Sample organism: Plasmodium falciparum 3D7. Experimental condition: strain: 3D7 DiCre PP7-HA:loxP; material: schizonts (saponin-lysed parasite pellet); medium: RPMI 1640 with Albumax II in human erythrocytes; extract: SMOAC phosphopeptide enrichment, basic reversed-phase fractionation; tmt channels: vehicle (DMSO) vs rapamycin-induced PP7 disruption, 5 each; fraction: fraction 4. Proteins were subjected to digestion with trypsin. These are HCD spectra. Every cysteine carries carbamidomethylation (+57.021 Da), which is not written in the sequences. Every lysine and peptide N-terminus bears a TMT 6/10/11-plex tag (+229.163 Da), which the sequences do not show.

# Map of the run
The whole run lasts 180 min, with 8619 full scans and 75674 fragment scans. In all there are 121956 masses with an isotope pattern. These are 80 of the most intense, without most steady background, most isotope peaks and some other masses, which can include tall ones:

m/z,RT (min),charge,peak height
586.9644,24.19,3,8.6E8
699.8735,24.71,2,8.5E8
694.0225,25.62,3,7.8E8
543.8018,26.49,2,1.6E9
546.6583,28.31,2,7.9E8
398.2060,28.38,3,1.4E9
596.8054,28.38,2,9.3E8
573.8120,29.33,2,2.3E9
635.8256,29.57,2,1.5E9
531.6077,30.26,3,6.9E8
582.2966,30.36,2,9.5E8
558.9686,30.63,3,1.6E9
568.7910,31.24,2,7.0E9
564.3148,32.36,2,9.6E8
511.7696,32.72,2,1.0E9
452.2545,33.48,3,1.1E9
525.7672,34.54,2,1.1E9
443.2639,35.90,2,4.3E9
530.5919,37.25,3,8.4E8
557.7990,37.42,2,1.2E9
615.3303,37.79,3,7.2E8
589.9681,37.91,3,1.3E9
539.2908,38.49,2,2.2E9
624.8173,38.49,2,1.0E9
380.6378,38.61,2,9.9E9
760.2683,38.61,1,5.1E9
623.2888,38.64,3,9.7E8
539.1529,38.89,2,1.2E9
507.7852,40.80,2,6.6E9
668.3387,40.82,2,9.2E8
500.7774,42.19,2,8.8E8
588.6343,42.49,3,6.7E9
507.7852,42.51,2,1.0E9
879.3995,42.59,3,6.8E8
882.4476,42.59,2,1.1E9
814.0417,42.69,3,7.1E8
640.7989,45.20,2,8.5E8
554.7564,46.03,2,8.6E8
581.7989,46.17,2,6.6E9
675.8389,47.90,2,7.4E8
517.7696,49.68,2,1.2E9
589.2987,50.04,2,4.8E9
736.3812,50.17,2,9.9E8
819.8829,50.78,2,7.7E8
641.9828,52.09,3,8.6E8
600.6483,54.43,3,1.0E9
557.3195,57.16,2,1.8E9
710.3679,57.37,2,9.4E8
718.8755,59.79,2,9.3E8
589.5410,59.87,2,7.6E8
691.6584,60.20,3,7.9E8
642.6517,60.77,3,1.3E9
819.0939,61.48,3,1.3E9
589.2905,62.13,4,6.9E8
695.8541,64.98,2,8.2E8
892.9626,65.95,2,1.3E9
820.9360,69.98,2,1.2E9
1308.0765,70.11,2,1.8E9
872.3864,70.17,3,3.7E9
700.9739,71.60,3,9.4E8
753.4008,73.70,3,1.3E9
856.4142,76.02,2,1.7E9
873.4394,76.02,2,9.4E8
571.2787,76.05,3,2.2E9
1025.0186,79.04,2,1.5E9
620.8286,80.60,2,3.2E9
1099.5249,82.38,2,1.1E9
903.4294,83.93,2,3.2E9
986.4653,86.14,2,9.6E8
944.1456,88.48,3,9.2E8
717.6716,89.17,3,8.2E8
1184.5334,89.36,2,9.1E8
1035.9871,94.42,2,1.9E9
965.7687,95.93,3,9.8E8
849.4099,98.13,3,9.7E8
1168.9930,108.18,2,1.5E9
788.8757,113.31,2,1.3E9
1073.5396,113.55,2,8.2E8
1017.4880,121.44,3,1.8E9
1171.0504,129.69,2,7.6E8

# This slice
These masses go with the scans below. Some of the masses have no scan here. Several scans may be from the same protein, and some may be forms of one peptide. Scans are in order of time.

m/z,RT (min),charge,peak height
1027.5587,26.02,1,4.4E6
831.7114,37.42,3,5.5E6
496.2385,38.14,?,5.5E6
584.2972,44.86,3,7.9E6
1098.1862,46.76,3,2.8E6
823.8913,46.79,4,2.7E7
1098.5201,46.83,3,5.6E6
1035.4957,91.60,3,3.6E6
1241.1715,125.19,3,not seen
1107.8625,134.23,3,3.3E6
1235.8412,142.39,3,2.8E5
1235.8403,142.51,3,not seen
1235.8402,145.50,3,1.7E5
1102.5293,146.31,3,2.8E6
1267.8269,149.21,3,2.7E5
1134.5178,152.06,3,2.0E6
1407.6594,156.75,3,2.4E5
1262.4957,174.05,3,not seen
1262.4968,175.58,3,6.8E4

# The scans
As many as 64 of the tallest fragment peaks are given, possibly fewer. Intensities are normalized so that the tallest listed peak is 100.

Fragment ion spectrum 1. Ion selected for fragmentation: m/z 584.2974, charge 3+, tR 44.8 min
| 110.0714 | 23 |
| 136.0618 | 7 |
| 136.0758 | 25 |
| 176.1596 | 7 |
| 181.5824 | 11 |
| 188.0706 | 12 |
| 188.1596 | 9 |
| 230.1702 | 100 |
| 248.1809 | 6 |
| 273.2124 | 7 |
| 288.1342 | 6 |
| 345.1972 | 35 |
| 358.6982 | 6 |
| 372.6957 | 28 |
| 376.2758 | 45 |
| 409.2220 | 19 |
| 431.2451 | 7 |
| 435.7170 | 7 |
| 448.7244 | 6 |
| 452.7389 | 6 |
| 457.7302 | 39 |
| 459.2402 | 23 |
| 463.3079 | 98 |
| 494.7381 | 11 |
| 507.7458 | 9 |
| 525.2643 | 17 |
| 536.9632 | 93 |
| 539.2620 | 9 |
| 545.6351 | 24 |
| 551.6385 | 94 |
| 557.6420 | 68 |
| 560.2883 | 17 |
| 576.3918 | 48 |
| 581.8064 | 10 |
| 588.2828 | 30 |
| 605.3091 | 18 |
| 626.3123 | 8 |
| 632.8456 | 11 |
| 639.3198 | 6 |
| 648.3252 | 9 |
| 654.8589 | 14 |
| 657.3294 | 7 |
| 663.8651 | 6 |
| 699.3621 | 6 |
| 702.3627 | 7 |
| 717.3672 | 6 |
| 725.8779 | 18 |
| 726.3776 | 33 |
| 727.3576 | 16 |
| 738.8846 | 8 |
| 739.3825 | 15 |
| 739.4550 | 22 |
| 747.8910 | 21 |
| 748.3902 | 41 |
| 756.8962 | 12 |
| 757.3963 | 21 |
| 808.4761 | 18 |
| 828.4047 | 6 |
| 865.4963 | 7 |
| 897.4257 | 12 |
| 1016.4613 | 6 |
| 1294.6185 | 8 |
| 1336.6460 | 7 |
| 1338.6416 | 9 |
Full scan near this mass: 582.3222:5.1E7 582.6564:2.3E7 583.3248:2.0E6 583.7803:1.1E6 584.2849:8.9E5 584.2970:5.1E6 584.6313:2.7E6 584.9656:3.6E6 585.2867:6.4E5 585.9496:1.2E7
Best hit: DNERTS[+79.9663]YLSK
Confidence: fairly high, 95%
Competing matches: n/a
Source protein: HECT-type E3 ubiquitin transferase (PF3D7_0704600, C0H4K6)
Assignments: 376.2758 y1, 463.3079 y2, 576.3918 y3, 739.4550 y4, 345.1972 b1, 459.2402 b2, 588.2828 b3, 372.6957 b4²⁺, 808.4761 y5-H3PO4, 654.8589 y9-H3PO4²⁺, 726.3776 b4-H2O, 727.3576 b4-NH3, 828.4047 b5-NH3, 457.7302 b6-H3PO4²⁺, 539.2620 b7-H3PO4²⁺, 639.3198 b9-H3PO4²⁺, 431.2451 a2, 560.2883 a3, 551.6385 prec-H3PO4³⁺, 136.0758 imm. Y, 230.1702 intact tag

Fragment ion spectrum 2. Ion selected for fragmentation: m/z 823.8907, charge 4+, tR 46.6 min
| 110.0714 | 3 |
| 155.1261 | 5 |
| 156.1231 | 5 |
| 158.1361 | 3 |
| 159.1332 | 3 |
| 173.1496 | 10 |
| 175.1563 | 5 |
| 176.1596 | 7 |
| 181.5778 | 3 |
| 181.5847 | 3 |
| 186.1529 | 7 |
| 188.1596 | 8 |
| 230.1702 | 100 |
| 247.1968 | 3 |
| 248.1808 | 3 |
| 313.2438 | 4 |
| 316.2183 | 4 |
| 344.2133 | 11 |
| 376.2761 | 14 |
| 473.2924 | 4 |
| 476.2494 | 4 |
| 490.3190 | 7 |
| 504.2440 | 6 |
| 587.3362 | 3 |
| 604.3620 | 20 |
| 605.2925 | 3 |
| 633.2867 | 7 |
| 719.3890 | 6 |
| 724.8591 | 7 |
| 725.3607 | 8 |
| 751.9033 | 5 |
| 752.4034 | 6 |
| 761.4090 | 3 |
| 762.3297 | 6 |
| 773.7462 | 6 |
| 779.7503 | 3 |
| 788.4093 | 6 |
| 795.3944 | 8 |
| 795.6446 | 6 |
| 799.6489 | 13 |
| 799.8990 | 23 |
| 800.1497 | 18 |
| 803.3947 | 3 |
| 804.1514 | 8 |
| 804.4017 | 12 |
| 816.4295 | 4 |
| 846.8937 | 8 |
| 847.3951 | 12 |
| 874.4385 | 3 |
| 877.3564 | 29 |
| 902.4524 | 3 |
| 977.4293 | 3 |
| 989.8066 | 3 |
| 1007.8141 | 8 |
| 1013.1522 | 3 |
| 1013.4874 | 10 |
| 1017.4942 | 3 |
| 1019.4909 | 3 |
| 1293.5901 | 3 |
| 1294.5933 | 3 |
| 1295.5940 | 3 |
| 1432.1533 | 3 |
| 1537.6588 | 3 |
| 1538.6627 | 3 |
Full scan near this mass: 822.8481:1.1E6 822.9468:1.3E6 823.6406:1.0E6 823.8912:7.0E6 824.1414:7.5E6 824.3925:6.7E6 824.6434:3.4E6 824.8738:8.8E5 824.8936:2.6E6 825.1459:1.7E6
Best hit: NCEEDVKDEDKENNS[+79.9663]DNNK
Confidence: high, 99%
Competing matches: n/a
Source protein: HECT-type E3 ubiquitin transferase (PF3D7_0704600, C0H4K6)
Assignments: 376.2761 y1, 490.3190 y2, 604.3620 y3, 719.3890 y4, 344.2133 b1, 504.2440 b2, 633.2867 b3, 762.3297 b4, 877.3564 b5, 724.8591 b8²⁺, 846.8937 b10²⁺, 473.2924 y2-NH3, 587.3362 y3-NH3, 788.4093 y5-H3PO4, 902.4524 y6-H3PO4, 751.9033 y9-H3PO4²⁺, 316.2183 a1, 476.2494 a2, 605.2925 a3, 230.1702 intact tag, 725.3607 b8²⁺+i, 752.4034 y9-H3PO4²⁺+i, 847.3951 b10²⁺+i

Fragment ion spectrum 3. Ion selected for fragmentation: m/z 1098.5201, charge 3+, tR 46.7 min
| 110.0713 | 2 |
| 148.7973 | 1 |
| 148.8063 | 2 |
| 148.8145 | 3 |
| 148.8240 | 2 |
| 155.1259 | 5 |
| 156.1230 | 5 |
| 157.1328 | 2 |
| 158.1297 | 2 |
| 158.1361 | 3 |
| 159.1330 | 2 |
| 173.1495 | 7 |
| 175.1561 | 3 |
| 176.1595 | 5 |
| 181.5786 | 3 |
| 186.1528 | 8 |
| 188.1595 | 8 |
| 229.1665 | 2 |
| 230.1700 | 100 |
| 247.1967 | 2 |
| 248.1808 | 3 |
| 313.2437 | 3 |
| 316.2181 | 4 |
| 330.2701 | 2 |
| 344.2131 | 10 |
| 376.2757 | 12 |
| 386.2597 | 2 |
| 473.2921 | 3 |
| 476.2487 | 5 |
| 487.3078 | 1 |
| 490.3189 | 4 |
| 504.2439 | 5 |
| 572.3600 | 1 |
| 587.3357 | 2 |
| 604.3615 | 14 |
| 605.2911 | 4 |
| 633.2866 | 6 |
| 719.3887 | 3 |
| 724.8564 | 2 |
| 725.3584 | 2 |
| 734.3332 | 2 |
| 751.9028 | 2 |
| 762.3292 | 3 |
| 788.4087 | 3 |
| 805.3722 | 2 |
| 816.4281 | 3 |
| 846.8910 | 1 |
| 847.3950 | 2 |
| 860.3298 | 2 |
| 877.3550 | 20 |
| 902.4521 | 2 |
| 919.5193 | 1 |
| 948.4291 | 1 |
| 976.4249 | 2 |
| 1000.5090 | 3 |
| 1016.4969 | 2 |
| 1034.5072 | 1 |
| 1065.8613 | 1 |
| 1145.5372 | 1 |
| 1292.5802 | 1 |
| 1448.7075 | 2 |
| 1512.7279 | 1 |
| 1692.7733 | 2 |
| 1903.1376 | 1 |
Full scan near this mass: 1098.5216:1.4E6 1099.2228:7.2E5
Best hit: NCEEDVKDEDKENNS[+79.9663]DNNK selected as M+1
Confidence: high, 99%
Competing matches: n/a
Source protein: HECT-type E3 ubiquitin transferase (PF3D7_0704600, C0H4K6)
Assignments: 376.2757 y1, 490.3189 y2, 604.3615 y3, 719.3887 y4, 344.2131 b1, 504.2439 b2, 633.2866 b3, 762.3292 b4, 877.3550 b5, 976.4249 b6, 1448.7075 b8, 724.8564 b8²⁺, 1692.7733 b10, 846.8910 b10²⁺, 473.2921 y2-NH3, 587.3357 y3-NH3, 788.4087 y5-H3PO4, 902.4521 y6-H3PO4, 1016.4969 y7-H3PO4, 1145.5372 y8-H3PO4, 751.9028 y9-H3PO4²⁺, 860.3298 b5-NH3, 316.2181 a1, 476.2487 a2, 605.2911 a3, 734.3332 a4, 948.4291 a6, 572.3600 int DVK, 230.1700 intact tag, 725.3584 b8²⁺+i, 847.3950 b10²⁺+i

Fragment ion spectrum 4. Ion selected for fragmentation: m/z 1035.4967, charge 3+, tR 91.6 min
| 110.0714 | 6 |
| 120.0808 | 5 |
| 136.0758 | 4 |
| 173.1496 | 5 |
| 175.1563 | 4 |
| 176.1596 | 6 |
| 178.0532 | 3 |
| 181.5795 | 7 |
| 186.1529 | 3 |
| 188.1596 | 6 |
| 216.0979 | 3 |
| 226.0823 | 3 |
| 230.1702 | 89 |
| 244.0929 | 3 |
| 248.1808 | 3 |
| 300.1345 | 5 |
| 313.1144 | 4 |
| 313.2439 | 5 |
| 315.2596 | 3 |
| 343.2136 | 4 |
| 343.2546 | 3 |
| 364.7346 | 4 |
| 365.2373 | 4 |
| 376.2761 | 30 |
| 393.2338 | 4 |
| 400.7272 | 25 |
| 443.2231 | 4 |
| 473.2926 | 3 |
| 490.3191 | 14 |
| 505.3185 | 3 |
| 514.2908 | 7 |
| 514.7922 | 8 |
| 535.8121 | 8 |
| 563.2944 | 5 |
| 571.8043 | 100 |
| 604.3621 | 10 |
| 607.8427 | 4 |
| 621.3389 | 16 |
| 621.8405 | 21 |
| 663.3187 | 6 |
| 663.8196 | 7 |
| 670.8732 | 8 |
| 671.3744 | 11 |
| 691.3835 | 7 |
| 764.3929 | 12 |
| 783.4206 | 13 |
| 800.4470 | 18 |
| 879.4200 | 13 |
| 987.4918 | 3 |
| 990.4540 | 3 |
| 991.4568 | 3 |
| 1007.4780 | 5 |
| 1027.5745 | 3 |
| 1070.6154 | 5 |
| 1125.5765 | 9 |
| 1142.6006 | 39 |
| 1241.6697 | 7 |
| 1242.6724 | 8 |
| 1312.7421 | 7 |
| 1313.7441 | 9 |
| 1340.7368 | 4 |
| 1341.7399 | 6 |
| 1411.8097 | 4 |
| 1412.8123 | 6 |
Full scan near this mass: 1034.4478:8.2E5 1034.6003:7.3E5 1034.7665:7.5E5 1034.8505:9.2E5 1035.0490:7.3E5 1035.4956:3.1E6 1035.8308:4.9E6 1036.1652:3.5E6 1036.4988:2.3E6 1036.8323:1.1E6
Best hit: IRGEDINDVVVTNES[+79.9663]FQDCNNK
Confidence: medium, 70%
Competing matches: IRGEDINDVVVT[+79.9663]NESFQDCNNK (very low, 30%)
Source protein: HECT-type E3 ubiquitin transferase (PF3D7_0704600, C0H4K6)
Assignments for the first candidate: 376.2761 y1, 490.3191 y2, 604.3621 y3, 764.3929 y4, 879.4200 y5, 1007.4780 y6, 343.2546 b1, 343.2136 b4²⁺, 800.4470 b5, 400.7272 b5²⁺, 1027.5745 b7, 514.2908 b7²⁺, 1142.6006 b8, 571.8043 b8²⁺, 1241.6697 b9, 621.3389 b9²⁺, 1340.7368 b10, 670.8732 b10²⁺, 473.2926 y2-NH3, 990.4540 y6-NH3, 783.4206 b5-NH3, 1125.5765 b8-NH3, 563.2944 b8-NH3²⁺, 315.2596 a1, 1312.7421 a10, 216.0979 int TN, 226.0823 int NE-H2O, 244.0929 int NE, 120.0808 imm. F, 230.1702 intact tag, 514.7922 b7²⁺+i, 621.8405 b9²⁺+i, 671.3744 b10²⁺+i, 991.4568 y6-NH3+i, 1242.6724 b9+i, 1313.7441 a10+i, 1341.7399 b10+i

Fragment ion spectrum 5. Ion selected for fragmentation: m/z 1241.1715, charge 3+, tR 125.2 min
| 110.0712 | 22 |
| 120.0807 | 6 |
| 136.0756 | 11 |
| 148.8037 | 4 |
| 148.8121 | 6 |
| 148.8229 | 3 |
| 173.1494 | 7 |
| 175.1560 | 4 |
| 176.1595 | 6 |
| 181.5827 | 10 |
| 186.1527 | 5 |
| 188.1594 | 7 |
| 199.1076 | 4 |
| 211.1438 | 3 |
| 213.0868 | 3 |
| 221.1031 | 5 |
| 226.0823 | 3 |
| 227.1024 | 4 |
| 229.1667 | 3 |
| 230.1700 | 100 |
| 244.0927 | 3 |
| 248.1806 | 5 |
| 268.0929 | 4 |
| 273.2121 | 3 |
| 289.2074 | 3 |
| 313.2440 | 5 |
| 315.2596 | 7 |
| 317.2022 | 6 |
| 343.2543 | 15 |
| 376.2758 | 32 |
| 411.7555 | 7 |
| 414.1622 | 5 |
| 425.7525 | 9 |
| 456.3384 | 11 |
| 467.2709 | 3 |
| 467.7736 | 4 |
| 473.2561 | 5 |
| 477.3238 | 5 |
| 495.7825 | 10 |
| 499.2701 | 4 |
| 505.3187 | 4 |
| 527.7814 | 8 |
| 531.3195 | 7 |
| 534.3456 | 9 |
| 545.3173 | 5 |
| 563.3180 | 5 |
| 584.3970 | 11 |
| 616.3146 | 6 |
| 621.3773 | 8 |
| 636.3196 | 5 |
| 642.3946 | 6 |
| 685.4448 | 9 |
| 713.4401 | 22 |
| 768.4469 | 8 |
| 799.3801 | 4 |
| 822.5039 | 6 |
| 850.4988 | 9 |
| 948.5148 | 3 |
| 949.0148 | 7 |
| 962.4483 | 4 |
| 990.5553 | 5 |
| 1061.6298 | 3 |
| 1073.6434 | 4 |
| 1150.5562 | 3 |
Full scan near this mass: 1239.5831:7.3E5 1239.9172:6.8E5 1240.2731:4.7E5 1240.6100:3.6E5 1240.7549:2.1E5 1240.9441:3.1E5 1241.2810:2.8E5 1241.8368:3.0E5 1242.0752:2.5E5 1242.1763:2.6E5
Best hit: IIQEHM[+15.9949]GVY[+79.9663]ASDFDEGEES[+79.9663]ES[+79.9663]DFSGTK
Confidence: very low, 25%
Competing matches: IIQEHM[+15.9949]GVYAS[+79.9663]DFDEGEES[+79.9663]ES[+79.9663]DFSGTK (very low, 20%); IIQEHM[+15.9949]GVY[+79.9663]AS[+79.9663]DFDEGEES[+79.9663]ESDFSGTK (very low, 20%); IIQEHM[+15.9949]GVY[+79.9663]AS[+79.9663]DFDEGEESES[+79.9663]DFSGTK (very low, 20%)
Source protein: HECT-type E3 ubiquitin transferase (PF3D7_0704600, C0H4K6)
Assignments for the first candidate: 376.2758 y1, 477.3238 y2, 534.3456 y3, 621.3773 y4, 768.4469 y5, 343.2543 b1, 456.3384 b2, 584.3970 b3, 713.4401 b4, 850.4988 b5, 425.7525 b5²⁺, 499.2701 b6²⁺, 527.7814 b7²⁺, 990.5553 b7-CH4SO, 315.2596 a1, 685.4448 a4, 822.5039 a5, 110.0712 imm. H, 120.0807 imm. F, 136.0756 imm. Y, 230.1700 intact tag

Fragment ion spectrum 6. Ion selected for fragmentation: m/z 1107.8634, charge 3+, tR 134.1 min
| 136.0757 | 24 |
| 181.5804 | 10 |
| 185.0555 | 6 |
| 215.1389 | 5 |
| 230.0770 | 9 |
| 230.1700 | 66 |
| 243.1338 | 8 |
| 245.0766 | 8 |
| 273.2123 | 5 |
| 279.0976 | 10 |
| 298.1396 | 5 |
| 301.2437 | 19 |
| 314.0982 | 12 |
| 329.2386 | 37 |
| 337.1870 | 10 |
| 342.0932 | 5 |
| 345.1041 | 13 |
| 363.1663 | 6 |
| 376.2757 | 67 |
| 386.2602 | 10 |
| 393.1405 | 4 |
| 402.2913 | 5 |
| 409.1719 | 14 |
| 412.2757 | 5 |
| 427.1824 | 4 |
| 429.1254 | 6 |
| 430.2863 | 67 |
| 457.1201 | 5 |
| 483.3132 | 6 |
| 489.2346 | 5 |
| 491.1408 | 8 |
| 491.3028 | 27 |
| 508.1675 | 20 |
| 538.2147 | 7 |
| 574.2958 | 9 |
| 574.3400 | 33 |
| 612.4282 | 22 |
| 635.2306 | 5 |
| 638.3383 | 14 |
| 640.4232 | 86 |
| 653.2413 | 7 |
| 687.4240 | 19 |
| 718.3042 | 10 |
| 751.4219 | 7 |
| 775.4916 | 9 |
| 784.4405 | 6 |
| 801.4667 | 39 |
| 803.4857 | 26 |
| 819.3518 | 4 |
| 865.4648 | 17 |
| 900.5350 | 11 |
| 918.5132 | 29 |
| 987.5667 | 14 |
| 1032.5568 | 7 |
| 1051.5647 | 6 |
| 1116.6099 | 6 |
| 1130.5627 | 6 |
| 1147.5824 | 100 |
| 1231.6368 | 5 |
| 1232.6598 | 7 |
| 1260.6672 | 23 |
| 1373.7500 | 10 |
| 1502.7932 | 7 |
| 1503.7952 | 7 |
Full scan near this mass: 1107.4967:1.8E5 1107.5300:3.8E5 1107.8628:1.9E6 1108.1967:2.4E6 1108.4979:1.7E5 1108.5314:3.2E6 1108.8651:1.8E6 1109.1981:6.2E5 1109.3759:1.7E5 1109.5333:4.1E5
Best hit: VTPIYDNDIIEIS[+79.9663]DEDESVNLM[+15.9949]DK
Confidence: fairly high, 90%
Competing matches: VTPIYDNDIIEISDEDES[+79.9663]VNLM[+15.9949]DK (very low, 5%)
Source protein: HECT-type E3 ubiquitin transferase (PF3D7_0704600, C0H4K6)
Assignments for the first candidate: 376.2757 y1, 491.3028 y2, 638.3383 y3, 751.4219 y4, 865.4648 y5, 1051.5647 y7, 329.2386 b1, 430.2863 b2, 640.4232 b4, 803.4857 b5, 918.5132 b6, 1032.5568 b7, 1147.5824 b8, 1260.6672 b9, 1373.7500 b10, 1502.7932 b11, 574.3400 y3-CH4SO, 687.4240 y4-CH4SO, 801.4667 y5-CH4SO, 900.5350 y6-CH4SO, 987.5667 y7-CH4SO, 1116.6099 y8-CH4SO, 1231.6368 y9-CH4SO, 412.2757 b2-H2O, 1130.5627 b8-NH3, 301.2437 a1, 402.2913 a2, 612.4282 a4, 775.4916 a5, 215.1389 int IE-CO, 230.0770 int DN, 243.1338 int IE, 245.0766 int DE, 279.0976 int YD, 345.1041 int DND, 393.1405 int YDN, 489.2346 int PIYD, 508.1675 int YDND, 718.3042 int PIYDND, 136.0757 imm. Y, 230.1700 intact tag, 1503.7952 b11+i

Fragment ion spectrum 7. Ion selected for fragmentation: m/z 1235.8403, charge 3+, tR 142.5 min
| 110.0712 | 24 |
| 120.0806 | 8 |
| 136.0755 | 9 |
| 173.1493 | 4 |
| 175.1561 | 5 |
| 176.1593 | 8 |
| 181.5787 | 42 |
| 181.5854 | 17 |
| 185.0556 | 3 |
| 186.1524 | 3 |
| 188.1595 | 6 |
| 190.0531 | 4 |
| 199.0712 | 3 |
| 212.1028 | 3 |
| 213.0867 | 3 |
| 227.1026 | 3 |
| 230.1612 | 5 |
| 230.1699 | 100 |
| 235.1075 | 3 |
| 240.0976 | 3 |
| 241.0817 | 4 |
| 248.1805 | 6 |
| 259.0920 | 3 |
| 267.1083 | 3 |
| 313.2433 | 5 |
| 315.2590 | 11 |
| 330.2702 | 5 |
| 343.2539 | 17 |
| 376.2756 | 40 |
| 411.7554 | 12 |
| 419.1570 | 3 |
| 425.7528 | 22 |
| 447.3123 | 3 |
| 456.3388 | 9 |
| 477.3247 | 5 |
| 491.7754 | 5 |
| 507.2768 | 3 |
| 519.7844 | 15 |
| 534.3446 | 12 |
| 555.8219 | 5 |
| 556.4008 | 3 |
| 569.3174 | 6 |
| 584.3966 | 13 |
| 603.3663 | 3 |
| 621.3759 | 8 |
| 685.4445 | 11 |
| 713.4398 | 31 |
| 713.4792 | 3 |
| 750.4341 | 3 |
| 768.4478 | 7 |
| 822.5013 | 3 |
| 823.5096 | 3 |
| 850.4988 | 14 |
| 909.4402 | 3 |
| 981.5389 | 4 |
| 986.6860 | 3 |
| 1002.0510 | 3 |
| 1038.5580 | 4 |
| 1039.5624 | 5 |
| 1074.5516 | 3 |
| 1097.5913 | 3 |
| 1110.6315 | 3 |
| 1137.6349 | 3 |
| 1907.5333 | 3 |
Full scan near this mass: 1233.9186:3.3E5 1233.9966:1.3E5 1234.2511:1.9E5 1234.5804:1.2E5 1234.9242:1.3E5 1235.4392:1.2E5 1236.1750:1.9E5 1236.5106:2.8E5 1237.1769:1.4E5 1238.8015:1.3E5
Best hit: IIQEHMGVYAS[+79.9663]DFDEGEES[+79.9663]ES[+79.9663]DFSGTK
Confidence: fairly high, 85%
Competing matches: n/a
Source protein: HECT-type E3 ubiquitin transferase (PF3D7_0704600, C0H4K6)
Assignments: 376.2756 y1, 477.3247 y2, 534.3446 y3, 621.3759 y4, 768.4478 y5, 343.2539 b1, 456.3388 b2, 584.3966 b3, 713.4398 b4, 850.4988 b5, 425.7528 b5²⁺, 981.5389 b6, 1038.5580 b7, 519.7844 b7²⁺, 1137.6349 b8, 569.3174 b8²⁺, 230.1612 y2-H2O²⁺, 603.3663 y4-H2O, 750.4341 y5-H2O, 909.4402 b14-H3PO4²⁺, 315.2590 a1, 556.4008 a3, 685.4445 a4, 822.5013 a5, 235.1075 int YA, 241.0817 int EE-H2O, 259.0920 int EE, 267.1083 int EH, 110.0712 imm. H, 120.0806 imm. F, 136.0755 imm. Y, 230.1699 intact tag, 823.5096 a5+i, 1039.5624 b7+i

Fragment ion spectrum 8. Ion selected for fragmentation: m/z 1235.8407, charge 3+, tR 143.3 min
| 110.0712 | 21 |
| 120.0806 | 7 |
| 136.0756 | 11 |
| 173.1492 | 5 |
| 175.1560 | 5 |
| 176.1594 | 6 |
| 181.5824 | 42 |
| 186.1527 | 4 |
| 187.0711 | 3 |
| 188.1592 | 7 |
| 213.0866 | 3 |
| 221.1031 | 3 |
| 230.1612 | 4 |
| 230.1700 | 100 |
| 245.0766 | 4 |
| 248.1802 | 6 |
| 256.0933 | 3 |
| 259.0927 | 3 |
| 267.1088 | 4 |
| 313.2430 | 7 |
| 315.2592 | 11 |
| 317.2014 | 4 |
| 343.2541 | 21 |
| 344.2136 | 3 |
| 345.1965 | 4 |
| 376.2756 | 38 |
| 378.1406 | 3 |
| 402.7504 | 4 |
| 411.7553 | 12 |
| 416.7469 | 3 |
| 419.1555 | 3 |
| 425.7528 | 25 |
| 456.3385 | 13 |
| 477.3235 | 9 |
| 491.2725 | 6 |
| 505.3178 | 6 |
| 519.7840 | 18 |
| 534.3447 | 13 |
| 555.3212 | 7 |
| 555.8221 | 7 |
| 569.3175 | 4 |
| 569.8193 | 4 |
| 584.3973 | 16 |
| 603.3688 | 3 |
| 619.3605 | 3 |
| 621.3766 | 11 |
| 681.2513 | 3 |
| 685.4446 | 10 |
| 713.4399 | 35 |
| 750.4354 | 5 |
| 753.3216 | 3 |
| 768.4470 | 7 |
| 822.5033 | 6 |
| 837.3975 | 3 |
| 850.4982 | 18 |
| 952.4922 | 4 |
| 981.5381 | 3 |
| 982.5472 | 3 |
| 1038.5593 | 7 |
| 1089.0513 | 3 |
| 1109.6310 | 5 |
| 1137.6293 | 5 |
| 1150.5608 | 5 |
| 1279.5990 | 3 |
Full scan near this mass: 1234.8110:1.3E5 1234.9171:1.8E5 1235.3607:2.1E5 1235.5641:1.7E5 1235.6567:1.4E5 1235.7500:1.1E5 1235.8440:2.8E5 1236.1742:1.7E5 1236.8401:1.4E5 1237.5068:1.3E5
Same precursor as scan 7. The peaks in common include that scan's b7²⁺, b8, b8²⁺, y1, y2, y3, y4 and y5.
Best hit: IIQEHMGVYAS[+79.9663]DFDEGEES[+79.9663]ES[+79.9663]DFSGTK
Confidence: low, 55%
Competing matches: IIQEHMGVY[+79.9663]AS[+79.9663]DFDEGEESES[+79.9663]DFSGTK (very low, 20%); IIQEHMGVY[+79.9663]ASDFDEGEES[+79.9663]ES[+79.9663]DFSGTK (very low, 20%)
Source protein: HECT-type E3 ubiquitin transferase (PF3D7_0704600, C0H4K6)
Assignments for the first candidate: 376.2756 y1, 477.3235 y2, 534.3447 y3, 621.3766 y4, 768.4470 y5, 343.2541 b1, 456.3385 b2, 584.3973 b3, 713.4399 b4, 850.4982 b5, 425.7528 b5²⁺, 981.5381 b6, 491.2725 b6²⁺, 1038.5593 b7, 519.7840 b7²⁺, 1137.6293 b8, 569.3175 b8²⁺, 230.1612 y2-H2O²⁺, 603.3688 y4-H2O, 750.4354 y5-H2O, 952.4922 y7-H3PO4, 416.7469 b5-H2O²⁺, 315.2592 a1, 685.4446 a4, 822.5033 a5, 1109.6310 a8, 187.0711 int EG, 245.0766 int DE, 259.0927 int EE, 267.1088 int EH, 110.0712 imm. H, 120.0806 imm. F, 136.0756 imm. Y, 230.1700 intact tag, 569.8193 b8²⁺+i, 982.5472 b6+i

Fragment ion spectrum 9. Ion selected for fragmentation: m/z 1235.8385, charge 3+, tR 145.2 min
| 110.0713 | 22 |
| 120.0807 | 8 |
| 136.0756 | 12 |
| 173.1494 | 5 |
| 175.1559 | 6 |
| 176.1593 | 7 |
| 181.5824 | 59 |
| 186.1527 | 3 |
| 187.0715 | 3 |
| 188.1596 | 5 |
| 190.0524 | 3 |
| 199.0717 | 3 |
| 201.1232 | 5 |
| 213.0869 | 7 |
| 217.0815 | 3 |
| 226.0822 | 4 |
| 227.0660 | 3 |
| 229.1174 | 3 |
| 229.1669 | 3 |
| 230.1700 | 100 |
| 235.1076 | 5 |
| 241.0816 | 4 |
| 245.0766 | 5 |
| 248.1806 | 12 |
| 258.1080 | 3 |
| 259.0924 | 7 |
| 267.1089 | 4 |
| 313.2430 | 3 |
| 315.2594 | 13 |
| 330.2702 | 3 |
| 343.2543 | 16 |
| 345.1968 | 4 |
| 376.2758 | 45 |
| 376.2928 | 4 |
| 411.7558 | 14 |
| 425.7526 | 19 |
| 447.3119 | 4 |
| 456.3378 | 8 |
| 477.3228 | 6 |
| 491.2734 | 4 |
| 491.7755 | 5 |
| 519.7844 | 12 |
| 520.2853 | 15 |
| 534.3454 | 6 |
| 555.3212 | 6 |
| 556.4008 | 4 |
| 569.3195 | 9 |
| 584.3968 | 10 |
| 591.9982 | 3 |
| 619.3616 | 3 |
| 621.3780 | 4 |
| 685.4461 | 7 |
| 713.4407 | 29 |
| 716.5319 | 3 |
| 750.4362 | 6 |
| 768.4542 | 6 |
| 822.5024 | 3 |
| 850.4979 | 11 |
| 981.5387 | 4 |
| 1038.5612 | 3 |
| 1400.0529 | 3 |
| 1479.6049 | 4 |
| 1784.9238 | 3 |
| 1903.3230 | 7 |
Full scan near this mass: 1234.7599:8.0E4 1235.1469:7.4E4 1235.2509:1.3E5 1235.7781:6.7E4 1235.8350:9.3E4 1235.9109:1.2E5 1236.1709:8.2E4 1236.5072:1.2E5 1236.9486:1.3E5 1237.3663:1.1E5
Best hit: IIQEHMGVYAS[+79.9663]DFDEGEES[+79.9663]ES[+79.9663]DFSGTK
Confidence: very low, 30%
Competing matches: IIQEHMGVY[+79.9663]ASDFDEGEES[+79.9663]ES[+79.9663]DFSGTK (very low, 25%); IIQEHMGVY[+79.9663]AS[+79.9663]DFDEGEESES[+79.9663]DFSGTK (very low, 20%); IIQEHMGVY[+79.9663]AS[+79.9663]DFDEGEES[+79.9663]ESDFSGTK (very low, 20%)
Source protein: HECT-type E3 ubiquitin transferase (PF3D7_0704600, C0H4K6)
Assignments for the first candidate: 376.2758 y1, 477.3228 y2, 534.3454 y3, 621.3780 y4, 343.2543 b1, 456.3378 b2, 584.3968 b3, 713.4407 b4, 850.4979 b5, 425.7526 b5²⁺, 981.5387 b6, 491.2734 b6²⁺, 1038.5612 b7, 519.7844 b7²⁺, 569.3195 b8²⁺, 750.4362 y5-H2O, 315.2594 a1, 556.4008 a3, 685.4461 a4, 822.5024 a5, 187.0715 int EG, 217.0815 int DE-CO, 227.0660 int DE-H2O, 235.1076 int YA, 241.0816 int EE-H2O, 245.0766 int DE, 258.1080 int QE, 259.0924 int EE, 267.1089 int EH, 110.0713 imm. H, 120.0807 imm. F, 136.0756 imm. Y, 230.1700 intact tag, 520.2853 b7²⁺+i

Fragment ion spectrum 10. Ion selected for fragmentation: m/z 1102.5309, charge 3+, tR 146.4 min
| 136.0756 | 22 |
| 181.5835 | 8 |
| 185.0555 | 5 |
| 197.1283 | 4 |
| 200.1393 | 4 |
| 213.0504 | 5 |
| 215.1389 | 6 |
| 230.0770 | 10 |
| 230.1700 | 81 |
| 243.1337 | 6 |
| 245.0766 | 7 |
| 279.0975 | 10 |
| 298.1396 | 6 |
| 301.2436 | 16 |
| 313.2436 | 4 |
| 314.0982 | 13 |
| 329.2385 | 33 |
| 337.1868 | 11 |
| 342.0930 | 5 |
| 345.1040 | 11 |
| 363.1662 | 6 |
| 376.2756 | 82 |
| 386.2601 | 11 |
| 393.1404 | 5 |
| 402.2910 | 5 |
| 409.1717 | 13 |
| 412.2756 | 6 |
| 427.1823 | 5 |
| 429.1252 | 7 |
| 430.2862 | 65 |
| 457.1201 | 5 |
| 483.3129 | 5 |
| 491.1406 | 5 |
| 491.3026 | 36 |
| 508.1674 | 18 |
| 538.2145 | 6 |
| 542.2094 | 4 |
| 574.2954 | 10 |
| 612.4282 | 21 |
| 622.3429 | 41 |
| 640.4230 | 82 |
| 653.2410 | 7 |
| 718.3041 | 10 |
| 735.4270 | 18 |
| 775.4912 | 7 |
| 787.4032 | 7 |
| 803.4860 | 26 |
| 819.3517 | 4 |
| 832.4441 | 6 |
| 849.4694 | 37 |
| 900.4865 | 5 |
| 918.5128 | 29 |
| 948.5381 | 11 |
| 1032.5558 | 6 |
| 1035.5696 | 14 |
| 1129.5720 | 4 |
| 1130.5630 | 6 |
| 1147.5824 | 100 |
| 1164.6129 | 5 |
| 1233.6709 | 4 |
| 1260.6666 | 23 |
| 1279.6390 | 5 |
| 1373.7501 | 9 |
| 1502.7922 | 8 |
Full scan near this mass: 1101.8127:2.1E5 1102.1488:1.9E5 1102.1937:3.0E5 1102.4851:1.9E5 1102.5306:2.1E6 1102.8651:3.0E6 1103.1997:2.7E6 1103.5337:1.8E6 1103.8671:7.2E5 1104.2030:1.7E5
Against scan 6, this peptide measures about 16.00 Da lighter. Shared peaks include scan 6's b6, b7, b8, b9, b10, b11, y1 and y2. Moved by the same mass: scan 6's y3 to 622.3429, y4 to 735.4270, y5 to 849.4694, y7 to 1035.5696.
Best hit: VTPIYDNDIIEIS[+79.9663]DEDESVNLMDK
Confidence: high, 99%
Competing matches: n/a
Source protein: HECT-type E3 ubiquitin transferase (PF3D7_0704600, C0H4K6)
Assignments: 376.2756 y1, 491.3026 y2, 622.3429 y3, 735.4270 y4, 849.4694 y5, 948.5381 y6, 1035.5696 y7, 1164.6129 y8, 1279.6390 y9, 329.2385 b1, 430.2862 b2, 640.4230 b4, 803.4860 b5, 918.5128 b6, 1032.5558 b7, 1147.5824 b8, 1260.6666 b9, 1373.7501 b10, 1502.7922 b11, 832.4441 y5-NH3, 574.2954 y8-NH3²⁺, 412.2756 b2-H2O, 1129.5720 b8-H2O, 1130.5630 b8-NH3, 301.2436 a1, 402.2910 a2, 612.4282 a4, 775.4912 a5, 215.1389 int IE-CO, 230.0770 int DN, 243.1337 int IE, 245.0766 int DE, 279.0975 int YD, 345.1040 int DND, 393.1404 int YDN, 508.1674 int YDND, 718.3041 int PIYDND, 136.0756 imm. Y, 230.1700 intact tag

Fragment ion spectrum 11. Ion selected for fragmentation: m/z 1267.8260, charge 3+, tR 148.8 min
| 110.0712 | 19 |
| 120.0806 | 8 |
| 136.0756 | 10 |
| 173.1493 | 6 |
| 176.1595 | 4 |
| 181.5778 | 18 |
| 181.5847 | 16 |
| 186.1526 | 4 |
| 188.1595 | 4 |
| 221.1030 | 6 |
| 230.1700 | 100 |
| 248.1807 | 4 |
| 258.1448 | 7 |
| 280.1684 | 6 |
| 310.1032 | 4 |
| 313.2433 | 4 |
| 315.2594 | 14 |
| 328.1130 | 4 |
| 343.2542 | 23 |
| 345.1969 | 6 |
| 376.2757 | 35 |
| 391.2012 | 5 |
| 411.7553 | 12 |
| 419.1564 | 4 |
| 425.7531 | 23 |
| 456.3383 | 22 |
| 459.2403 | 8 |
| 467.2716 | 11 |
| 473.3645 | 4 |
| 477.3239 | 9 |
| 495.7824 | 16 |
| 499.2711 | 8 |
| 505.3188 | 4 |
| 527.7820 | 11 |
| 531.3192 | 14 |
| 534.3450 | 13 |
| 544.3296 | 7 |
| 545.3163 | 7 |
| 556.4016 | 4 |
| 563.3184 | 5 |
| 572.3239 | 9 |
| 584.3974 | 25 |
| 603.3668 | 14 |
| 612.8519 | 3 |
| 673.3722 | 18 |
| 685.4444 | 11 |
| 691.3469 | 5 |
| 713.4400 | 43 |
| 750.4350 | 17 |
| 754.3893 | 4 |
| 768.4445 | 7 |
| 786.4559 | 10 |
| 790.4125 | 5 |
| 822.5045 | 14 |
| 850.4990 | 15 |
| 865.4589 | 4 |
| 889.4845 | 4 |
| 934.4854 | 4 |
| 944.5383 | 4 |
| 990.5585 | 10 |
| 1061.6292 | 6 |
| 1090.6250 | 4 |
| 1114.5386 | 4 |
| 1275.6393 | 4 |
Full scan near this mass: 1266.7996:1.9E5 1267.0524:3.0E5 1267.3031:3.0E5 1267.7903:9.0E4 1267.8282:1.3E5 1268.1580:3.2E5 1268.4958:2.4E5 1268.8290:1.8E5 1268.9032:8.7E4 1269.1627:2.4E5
Best hit: IIQEHM[+15.9949]GVY[+79.9663]ASDFDEGEES[+79.9663]ES[+79.9663]DFS[+79.9663]GTK
Confidence: very low, 30%
Competing matches: IIQEHM[+15.9949]GVYAS[+79.9663]DFDEGEES[+79.9663]ES[+79.9663]DFS[+79.9663]GTK (very low, 25%); IIQEHM[+15.9949]GVY[+79.9663]AS[+79.9663]DFDEGEESES[+79.9663]DFS[+79.9663]GTK (very low, 20%); IIQEHM[+15.9949]GVY[+79.9663]AS[+79.9663]DFDEGEES[+79.9663]ESDFS[+79.9663]GTK (very low, 20%)
Source protein: HECT-type E3 ubiquitin transferase (PF3D7_0704600, C0H4K6)
Assignments for the first candidate: 376.2757 y1, 477.3239 y2, 534.3450 y3, 343.2542 b1, 456.3383 b2, 584.3974 b3, 713.4400 b4, 850.4990 b5, 425.7531 b5²⁺, 499.2711 b6²⁺, 527.7820 b7²⁺, 603.3668 y4-H3PO4, 750.4350 y5-H3PO4, 865.4589 y6-H3PO4, 990.5585 b7-CH4SO, 315.2594 a1, 556.4016 a3, 685.4444 a4, 822.5045 a5, 110.0712 imm. H, 120.0806 imm. F, 136.0756 imm. Y, 230.1700 intact tag

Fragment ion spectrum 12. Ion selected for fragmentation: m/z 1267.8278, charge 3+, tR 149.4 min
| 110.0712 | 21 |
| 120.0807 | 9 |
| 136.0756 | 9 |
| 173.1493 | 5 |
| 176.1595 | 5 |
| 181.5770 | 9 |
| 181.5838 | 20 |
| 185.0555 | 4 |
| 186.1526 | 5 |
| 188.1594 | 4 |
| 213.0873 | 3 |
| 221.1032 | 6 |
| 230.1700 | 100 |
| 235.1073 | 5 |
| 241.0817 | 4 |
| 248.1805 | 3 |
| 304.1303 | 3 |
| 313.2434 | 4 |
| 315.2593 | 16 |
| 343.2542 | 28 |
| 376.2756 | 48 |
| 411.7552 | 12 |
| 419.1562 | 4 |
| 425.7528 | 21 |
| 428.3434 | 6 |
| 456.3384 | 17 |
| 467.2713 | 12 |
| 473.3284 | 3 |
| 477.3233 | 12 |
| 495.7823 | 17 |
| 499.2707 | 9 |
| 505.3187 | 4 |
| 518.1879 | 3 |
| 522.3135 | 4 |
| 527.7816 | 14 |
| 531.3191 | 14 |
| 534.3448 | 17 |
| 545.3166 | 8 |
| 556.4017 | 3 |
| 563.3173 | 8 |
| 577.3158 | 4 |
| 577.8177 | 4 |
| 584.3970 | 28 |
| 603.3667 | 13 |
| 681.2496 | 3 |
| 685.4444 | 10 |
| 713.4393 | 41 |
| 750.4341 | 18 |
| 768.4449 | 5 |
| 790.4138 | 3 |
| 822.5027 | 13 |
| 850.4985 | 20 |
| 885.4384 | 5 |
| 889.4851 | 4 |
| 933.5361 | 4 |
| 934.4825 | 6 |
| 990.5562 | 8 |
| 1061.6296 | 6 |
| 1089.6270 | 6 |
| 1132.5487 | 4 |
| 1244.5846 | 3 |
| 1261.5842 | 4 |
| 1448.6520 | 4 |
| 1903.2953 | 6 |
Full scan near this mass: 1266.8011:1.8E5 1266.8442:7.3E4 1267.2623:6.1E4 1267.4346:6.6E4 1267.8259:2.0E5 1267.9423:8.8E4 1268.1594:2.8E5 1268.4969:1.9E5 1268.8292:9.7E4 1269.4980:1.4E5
Best hit: IIQEHM[+15.9949]GVYAS[+79.9663]DFDEGEES[+79.9663]ES[+79.9663]DFS[+79.9663]GTK
Confidence: very low, 35%
Competing matches: IIQEHM[+15.9949]GVY[+79.9663]ASDFDEGEES[+79.9663]ES[+79.9663]DFS[+79.9663]GTK (very low, 20%); IIQEHM[+15.9949]GVY[+79.9663]AS[+79.9663]DFDEGEESES[+79.9663]DFS[+79.9663]GTK (very low, 20%); IIQEHM[+15.9949]GVY[+79.9663]AS[+79.9663]DFDEGEES[+79.9663]ESDFS[+79.9663]GTK (very low, 20%)
Source protein: HECT-type E3 ubiquitin transferase (PF3D7_0704600, C0H4K6)
Assignments for the first candidate: 376.2756 y1, 477.3233 y2, 534.3448 y3, 343.2542 b1, 456.3384 b2, 584.3970 b3, 713.4393 b4, 850.4985 b5, 425.7528 b5²⁺, 499.2707 b6²⁺, 527.7816 b7²⁺, 577.3158 b8²⁺, 603.3667 y4-H3PO4, 750.4341 y5-H3PO4, 933.5361 b6-CH4SO, 990.5562 b7-CH4SO, 1089.6270 b8-CH4SO, 315.2593 a1, 428.3434 a2, 556.4017 a3, 685.4444 a4, 822.5027 a5, 235.1073 int YA, 304.1303 int M[+15.9949]GV, 110.0712 imm. H, 120.0807 imm. F, 136.0756 imm. Y, 230.1700 intact tag, 577.8177 b8²⁺+i

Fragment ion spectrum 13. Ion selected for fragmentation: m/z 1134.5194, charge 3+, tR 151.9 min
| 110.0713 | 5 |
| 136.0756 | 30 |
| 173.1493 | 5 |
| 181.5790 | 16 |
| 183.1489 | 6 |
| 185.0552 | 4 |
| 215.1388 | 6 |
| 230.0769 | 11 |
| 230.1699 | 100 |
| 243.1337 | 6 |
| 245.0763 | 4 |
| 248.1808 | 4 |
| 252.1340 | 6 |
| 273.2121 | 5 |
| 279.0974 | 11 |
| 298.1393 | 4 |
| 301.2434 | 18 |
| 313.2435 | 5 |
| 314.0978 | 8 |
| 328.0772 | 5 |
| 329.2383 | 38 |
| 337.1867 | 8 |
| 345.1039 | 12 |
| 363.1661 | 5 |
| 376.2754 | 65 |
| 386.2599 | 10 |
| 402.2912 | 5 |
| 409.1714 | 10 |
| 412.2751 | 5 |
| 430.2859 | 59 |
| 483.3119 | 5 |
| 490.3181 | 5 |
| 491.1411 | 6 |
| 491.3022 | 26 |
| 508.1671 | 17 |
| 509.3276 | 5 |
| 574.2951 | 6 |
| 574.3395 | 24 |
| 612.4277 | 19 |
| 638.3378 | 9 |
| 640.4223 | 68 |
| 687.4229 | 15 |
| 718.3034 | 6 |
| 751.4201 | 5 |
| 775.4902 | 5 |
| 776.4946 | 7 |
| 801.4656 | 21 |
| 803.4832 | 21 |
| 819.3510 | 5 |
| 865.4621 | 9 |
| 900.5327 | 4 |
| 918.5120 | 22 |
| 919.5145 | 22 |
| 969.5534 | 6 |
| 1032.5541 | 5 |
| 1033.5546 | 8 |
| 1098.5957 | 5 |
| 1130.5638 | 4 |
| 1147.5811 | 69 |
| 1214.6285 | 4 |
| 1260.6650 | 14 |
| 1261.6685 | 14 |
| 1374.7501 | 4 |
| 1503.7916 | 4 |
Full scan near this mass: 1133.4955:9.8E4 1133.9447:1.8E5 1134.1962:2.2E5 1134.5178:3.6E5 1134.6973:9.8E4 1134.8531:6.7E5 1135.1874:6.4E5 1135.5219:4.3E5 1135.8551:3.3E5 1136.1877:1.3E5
Against scan 6, the neutral mass is about 79.97 Da heavier. Recurring here: scan 6's b7, b8, b9, y1, y2, y3, y4 and y5.
Best hit: VTPIYDNDIIEIS[+79.9663]DEDES[+79.9663]VNLM[+15.9949]DK
Confidence: high, 99%
Competing matches: n/a
Source protein: HECT-type E3 ubiquitin transferase (PF3D7_0704600, C0H4K6)
Assignments: 376.2754 y1, 491.3022 y2, 638.3378 y3, 751.4201 y4, 865.4621 y5, 329.2383 b1, 430.2859 b2, 640.4223 b4, 803.4832 b5, 918.5120 b6, 1032.5541 b7, 1147.5811 b8, 1260.6650 b9, 574.3395 y3-CH4SO, 687.4229 y4-CH4SO, 801.4656 y5-CH4SO, 900.5327 y6-CH4SO, 1033.5546 y7-H3PO4, 412.2751 b2-H2O, 509.3276 b3-H2O, 1130.5638 b8-NH3, 301.2434 a1, 402.2912 a2, 612.4277 a4, 775.4902 a5, 215.1388 int IE-CO, 230.0769 int DN, 243.1337 int IE, 245.0763 int DE, 279.0974 int YD, 345.1039 int DND, 508.1671 int YDND, 718.3034 int PIYDND, 136.0756 imm. Y, 230.1699 intact tag, 919.5145 b6+i, 1261.6685 b9+i

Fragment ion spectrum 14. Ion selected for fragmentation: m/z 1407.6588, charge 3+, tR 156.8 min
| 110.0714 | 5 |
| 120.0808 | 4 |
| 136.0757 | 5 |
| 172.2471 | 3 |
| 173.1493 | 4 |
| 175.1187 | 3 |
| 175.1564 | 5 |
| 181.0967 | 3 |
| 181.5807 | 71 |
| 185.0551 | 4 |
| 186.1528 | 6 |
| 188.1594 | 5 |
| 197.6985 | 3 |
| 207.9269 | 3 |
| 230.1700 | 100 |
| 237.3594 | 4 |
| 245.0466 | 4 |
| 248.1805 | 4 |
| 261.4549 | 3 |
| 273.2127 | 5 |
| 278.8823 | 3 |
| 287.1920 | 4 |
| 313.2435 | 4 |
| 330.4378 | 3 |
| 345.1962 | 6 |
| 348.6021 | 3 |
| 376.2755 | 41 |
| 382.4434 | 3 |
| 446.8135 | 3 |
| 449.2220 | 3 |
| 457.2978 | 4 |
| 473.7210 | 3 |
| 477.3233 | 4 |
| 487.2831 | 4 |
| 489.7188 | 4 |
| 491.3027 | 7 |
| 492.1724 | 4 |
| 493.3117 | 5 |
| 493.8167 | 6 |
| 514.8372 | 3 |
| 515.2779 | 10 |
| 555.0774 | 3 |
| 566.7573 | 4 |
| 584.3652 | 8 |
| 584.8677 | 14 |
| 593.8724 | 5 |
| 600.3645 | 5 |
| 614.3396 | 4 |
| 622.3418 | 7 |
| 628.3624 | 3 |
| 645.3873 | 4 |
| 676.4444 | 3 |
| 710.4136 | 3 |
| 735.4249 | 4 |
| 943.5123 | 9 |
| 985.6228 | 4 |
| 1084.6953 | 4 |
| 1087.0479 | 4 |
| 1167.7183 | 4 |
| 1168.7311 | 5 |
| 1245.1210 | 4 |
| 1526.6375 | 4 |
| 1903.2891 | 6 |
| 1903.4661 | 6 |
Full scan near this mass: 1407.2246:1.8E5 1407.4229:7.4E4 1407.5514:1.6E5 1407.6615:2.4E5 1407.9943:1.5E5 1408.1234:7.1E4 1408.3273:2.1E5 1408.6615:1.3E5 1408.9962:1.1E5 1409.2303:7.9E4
Best hit: GNNIKVT[+79.9663]PIY[+79.9663]DNDIIEISDEDES[+79.9663]VNLMDK
Confidence: low, 40%
Competing matches: GNNIKVT[+79.9663]PIYDNDIIEIS[+79.9663]DEDES[+79.9663]VNLMDK (very low, 35%); GNNIKVT[+79.9663]PIY[+79.9663]DNDIIEIS[+79.9663]DEDESVNLMDK (very low, 15%)
Source protein: HECT-type E3 ubiquitin transferase (PF3D7_0704600, C0H4K6)
Assignments for the first candidate: 376.2755 y1, 491.3027 y2, 622.3418 y3, 735.4249 y4, 287.1920 b1, 515.2779 b3, 628.3624 b4, 985.6228 b5, 493.3117 b5²⁺, 1084.6953 b6, 1167.7183 b7-H3PO4, 584.3652 b7-H3PO4²⁺, 487.2831 a3, 600.3645 a4, 136.0757 imm. Y, 230.1700 intact tag, 493.8167 b5²⁺+i, 1168.7311 b7-H3PO4+i

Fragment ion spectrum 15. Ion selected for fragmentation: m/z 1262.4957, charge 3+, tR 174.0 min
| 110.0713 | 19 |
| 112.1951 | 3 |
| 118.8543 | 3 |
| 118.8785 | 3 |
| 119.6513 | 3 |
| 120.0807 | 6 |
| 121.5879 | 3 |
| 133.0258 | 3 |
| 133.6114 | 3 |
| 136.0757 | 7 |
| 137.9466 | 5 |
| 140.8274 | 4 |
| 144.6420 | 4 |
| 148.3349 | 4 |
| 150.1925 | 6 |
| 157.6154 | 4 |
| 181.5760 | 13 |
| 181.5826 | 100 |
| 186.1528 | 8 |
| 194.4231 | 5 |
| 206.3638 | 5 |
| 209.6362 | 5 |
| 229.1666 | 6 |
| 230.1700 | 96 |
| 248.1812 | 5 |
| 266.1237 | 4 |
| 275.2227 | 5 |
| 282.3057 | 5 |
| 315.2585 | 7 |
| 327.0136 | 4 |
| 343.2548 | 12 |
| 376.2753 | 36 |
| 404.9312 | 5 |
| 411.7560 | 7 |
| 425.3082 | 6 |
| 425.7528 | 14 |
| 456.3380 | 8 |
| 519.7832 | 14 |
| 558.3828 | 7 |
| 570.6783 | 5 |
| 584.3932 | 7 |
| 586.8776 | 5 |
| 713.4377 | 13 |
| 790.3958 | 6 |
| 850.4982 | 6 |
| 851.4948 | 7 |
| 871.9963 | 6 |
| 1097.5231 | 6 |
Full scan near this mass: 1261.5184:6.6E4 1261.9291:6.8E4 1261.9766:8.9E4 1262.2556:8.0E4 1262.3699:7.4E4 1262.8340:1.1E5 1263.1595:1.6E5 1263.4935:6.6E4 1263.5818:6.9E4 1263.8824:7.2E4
Best hit: IIQEHMGVYAS[+79.9663]DFDEGEES[+79.9663]ES[+79.9663]DFS[+79.9663]GTK
Confidence: very low, 10%
Competing matches: IIQEHMGVYAS[+79.9663]DFDEGEESES[+79.9663]DFS[+79.9663]GT[+79.9663]K (very low, 10%); IIQEHMGVYAS[+79.9663]DFDEGEES[+79.9663]ESDFS[+79.9663]GT[+79.9663]K (very low, 10%); IIQEHMGVYASDFDEGEES[+79.9663]ES[+79.9663]DFS[+79.9663]GT[+79.9663]K (very low, 10%)
Source protein: HECT-type E3 ubiquitin transferase (PF3D7_0704600, C0H4K6), if the peptide is right
Assignments for the first candidate: 376.2753 y1, 343.2548 b1, 456.3380 b2, 584.3932 b3, 713.4377 b4, 850.4982 b5, 425.7528 b5²⁺, 519.7832 b7²⁺, 315.2585 a1, 110.0713 imm. H, 120.0807 imm. F, 136.0757 imm. Y, 230.1700 intact tag, 851.4948 b5+i

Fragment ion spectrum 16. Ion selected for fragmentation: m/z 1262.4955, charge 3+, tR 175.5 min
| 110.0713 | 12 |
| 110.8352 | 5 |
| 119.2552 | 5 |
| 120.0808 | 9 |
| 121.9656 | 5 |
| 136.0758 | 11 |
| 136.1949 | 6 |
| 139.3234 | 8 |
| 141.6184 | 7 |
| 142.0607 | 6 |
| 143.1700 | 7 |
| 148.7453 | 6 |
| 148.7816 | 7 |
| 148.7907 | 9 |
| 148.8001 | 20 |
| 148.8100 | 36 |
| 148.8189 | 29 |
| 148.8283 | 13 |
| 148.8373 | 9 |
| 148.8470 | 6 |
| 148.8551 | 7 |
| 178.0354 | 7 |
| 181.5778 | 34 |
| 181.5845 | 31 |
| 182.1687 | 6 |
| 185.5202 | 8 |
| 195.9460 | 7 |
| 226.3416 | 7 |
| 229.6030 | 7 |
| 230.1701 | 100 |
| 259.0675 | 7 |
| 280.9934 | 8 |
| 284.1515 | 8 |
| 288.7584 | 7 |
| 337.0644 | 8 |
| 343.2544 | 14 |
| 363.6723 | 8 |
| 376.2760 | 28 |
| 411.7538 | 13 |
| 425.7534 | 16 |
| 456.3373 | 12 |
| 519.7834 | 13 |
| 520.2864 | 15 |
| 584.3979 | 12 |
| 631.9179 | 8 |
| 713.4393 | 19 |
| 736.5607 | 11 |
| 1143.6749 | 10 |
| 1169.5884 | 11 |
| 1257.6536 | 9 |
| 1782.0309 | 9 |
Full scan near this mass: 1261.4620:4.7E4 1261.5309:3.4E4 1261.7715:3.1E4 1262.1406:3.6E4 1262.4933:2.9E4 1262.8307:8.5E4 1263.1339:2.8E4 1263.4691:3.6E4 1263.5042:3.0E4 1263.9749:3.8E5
Best hit: IIQEHMGVYAS[+79.9663]DFDEGEESES[+79.9663]DFS[+79.9663]GT[+79.9663]K
Confidence: very low, 10%
Competing matches: IIQEHMGVYASDFDEGEES[+79.9663]ES[+79.9663]DFS[+79.9663]GT[+79.9663]K (very low, 10%); IIQEHMGVYAS[+79.9663]DFDEGEES[+79.9663]ESDFS[+79.9663]GT[+79.9663]K (very low, 10%); IIQEHMGVYAS[+79.9663]DFDEGEES[+79.9663]ES[+79.9663]DFS[+79.9663]GTK (very low, 10%)
Source protein: HECT-type E3 ubiquitin transferase (PF3D7_0704600, C0H4K6), if the peptide is right
Assignments for the first candidate: 376.2760 y1, 343.2544 b1, 456.3373 b2, 584.3979 b3, 713.4393 b4, 425.7534 b5²⁺, 519.7834 b7²⁺, 110.0713 imm. H, 120.0808 imm. F, 136.0758 imm. Y, 230.1701 intact tag, 520.2864 b7²⁺+i

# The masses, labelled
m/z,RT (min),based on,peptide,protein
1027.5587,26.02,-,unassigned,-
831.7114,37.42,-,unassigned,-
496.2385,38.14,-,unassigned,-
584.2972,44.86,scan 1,DNERTS[+79.9663]YLSK,HECT-type E3 ubiquitin transferase (C0H4K6)
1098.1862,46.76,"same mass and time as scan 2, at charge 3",NCEEDVKDEDKENNS[+79.9663]DNNK,HECT-type E3 ubiquitin transferase (C0H4K6)
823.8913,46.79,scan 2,NCEEDVKDEDKENNS[+79.9663]DNNK,HECT-type E3 ubiquitin transferase (C0H4K6)
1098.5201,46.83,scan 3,NCEEDVKDEDKENNS[+79.9663]DNNK selected as M+1,HECT-type E3 ubiquitin transferase (C0H4K6)
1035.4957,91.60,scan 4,IRGEDINDVVVTNES[+79.9663]FQDCNNK (site uncertain),HECT-type E3 ubiquitin transferase (C0H4K6)
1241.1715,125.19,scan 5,IIQEHM[+15.9949]GVY[+79.9663]ASDFDEGEES[+79.9663]ES[+79.9663]DFSGTK (site uncertain),HECT-type E3 ubiquitin transferase (C0H4K6)
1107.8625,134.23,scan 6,VTPIYDNDIIEIS[+79.9663]DEDESVNLM[+15.9949]DK (site uncertain),HECT-type E3 ubiquitin transferase (C0H4K6)
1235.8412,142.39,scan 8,IIQEHMGVYAS[+79.9663]DFDEGEES[+79.9663]ES[+79.9663]DFSGTK (site uncertain),HECT-type E3 ubiquitin transferase (C0H4K6)
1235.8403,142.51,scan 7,IIQEHMGVYAS[+79.9663]DFDEGEES[+79.9663]ES[+79.9663]DFSGTK,HECT-type E3 ubiquitin transferase (C0H4K6)
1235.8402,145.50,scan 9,IIQEHMGVYAS[+79.9663]DFDEGEES[+79.9663]ES[+79.9663]DFSGTK (site uncertain),HECT-type E3 ubiquitin transferase (C0H4K6)
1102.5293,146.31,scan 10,VTPIYDNDIIEIS[+79.9663]DEDESVNLMDK,HECT-type E3 ubiquitin transferase (C0H4K6)
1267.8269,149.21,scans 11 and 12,IIQEHM[+15.9949]GVYAS[+79.9663]DFDEGEES[+79.9663]ES[+79.9663]DFS[+79.9663]GTK (site uncertain),HECT-type E3 ubiquitin transferase (C0H4K6)
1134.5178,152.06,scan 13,VTPIYDNDIIEIS[+79.9663]DEDES[+79.9663]VNLM[+15.9949]DK,HECT-type E3 ubiquitin transferase (C0H4K6)
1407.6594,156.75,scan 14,GNNIKVT[+79.9663]PIY[+79.9663]DNDIIEISDEDES[+79.9663]VNLMDK (site uncertain),HECT-type E3 ubiquitin transferase (C0H4K6)
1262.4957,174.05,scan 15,IIQEHMGVYAS[+79.9663]DFDEGEES[+79.9663]ES[+79.9663]DFS[+79.9663]GTK (only a guess),"HECT-type E3 ubiquitin transferase (C0H4K6), if the peptide is right"
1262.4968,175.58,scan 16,IIQEHMGVYAS[+79.9663]DFDEGEESES[+79.9663]DFS[+79.9663]GT[+79.9663]K (only a guess),"HECT-type E3 ubiquitin transferase (C0H4K6), if the peptide is right"

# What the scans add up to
- Scans 1, 2, 3, 4, 5, 6, 7, 8, 9, 10, 11, 12, 13 and 14: 6 peptides of HECT-type E3 ubiquitin transferase (PF3D7_0704600, C0H4K6). These scans cover residues 120-146, 199-217, 495-504, 542-570 and 594-615 of its 3893 residues. Scans 15 and 16 may belong here too.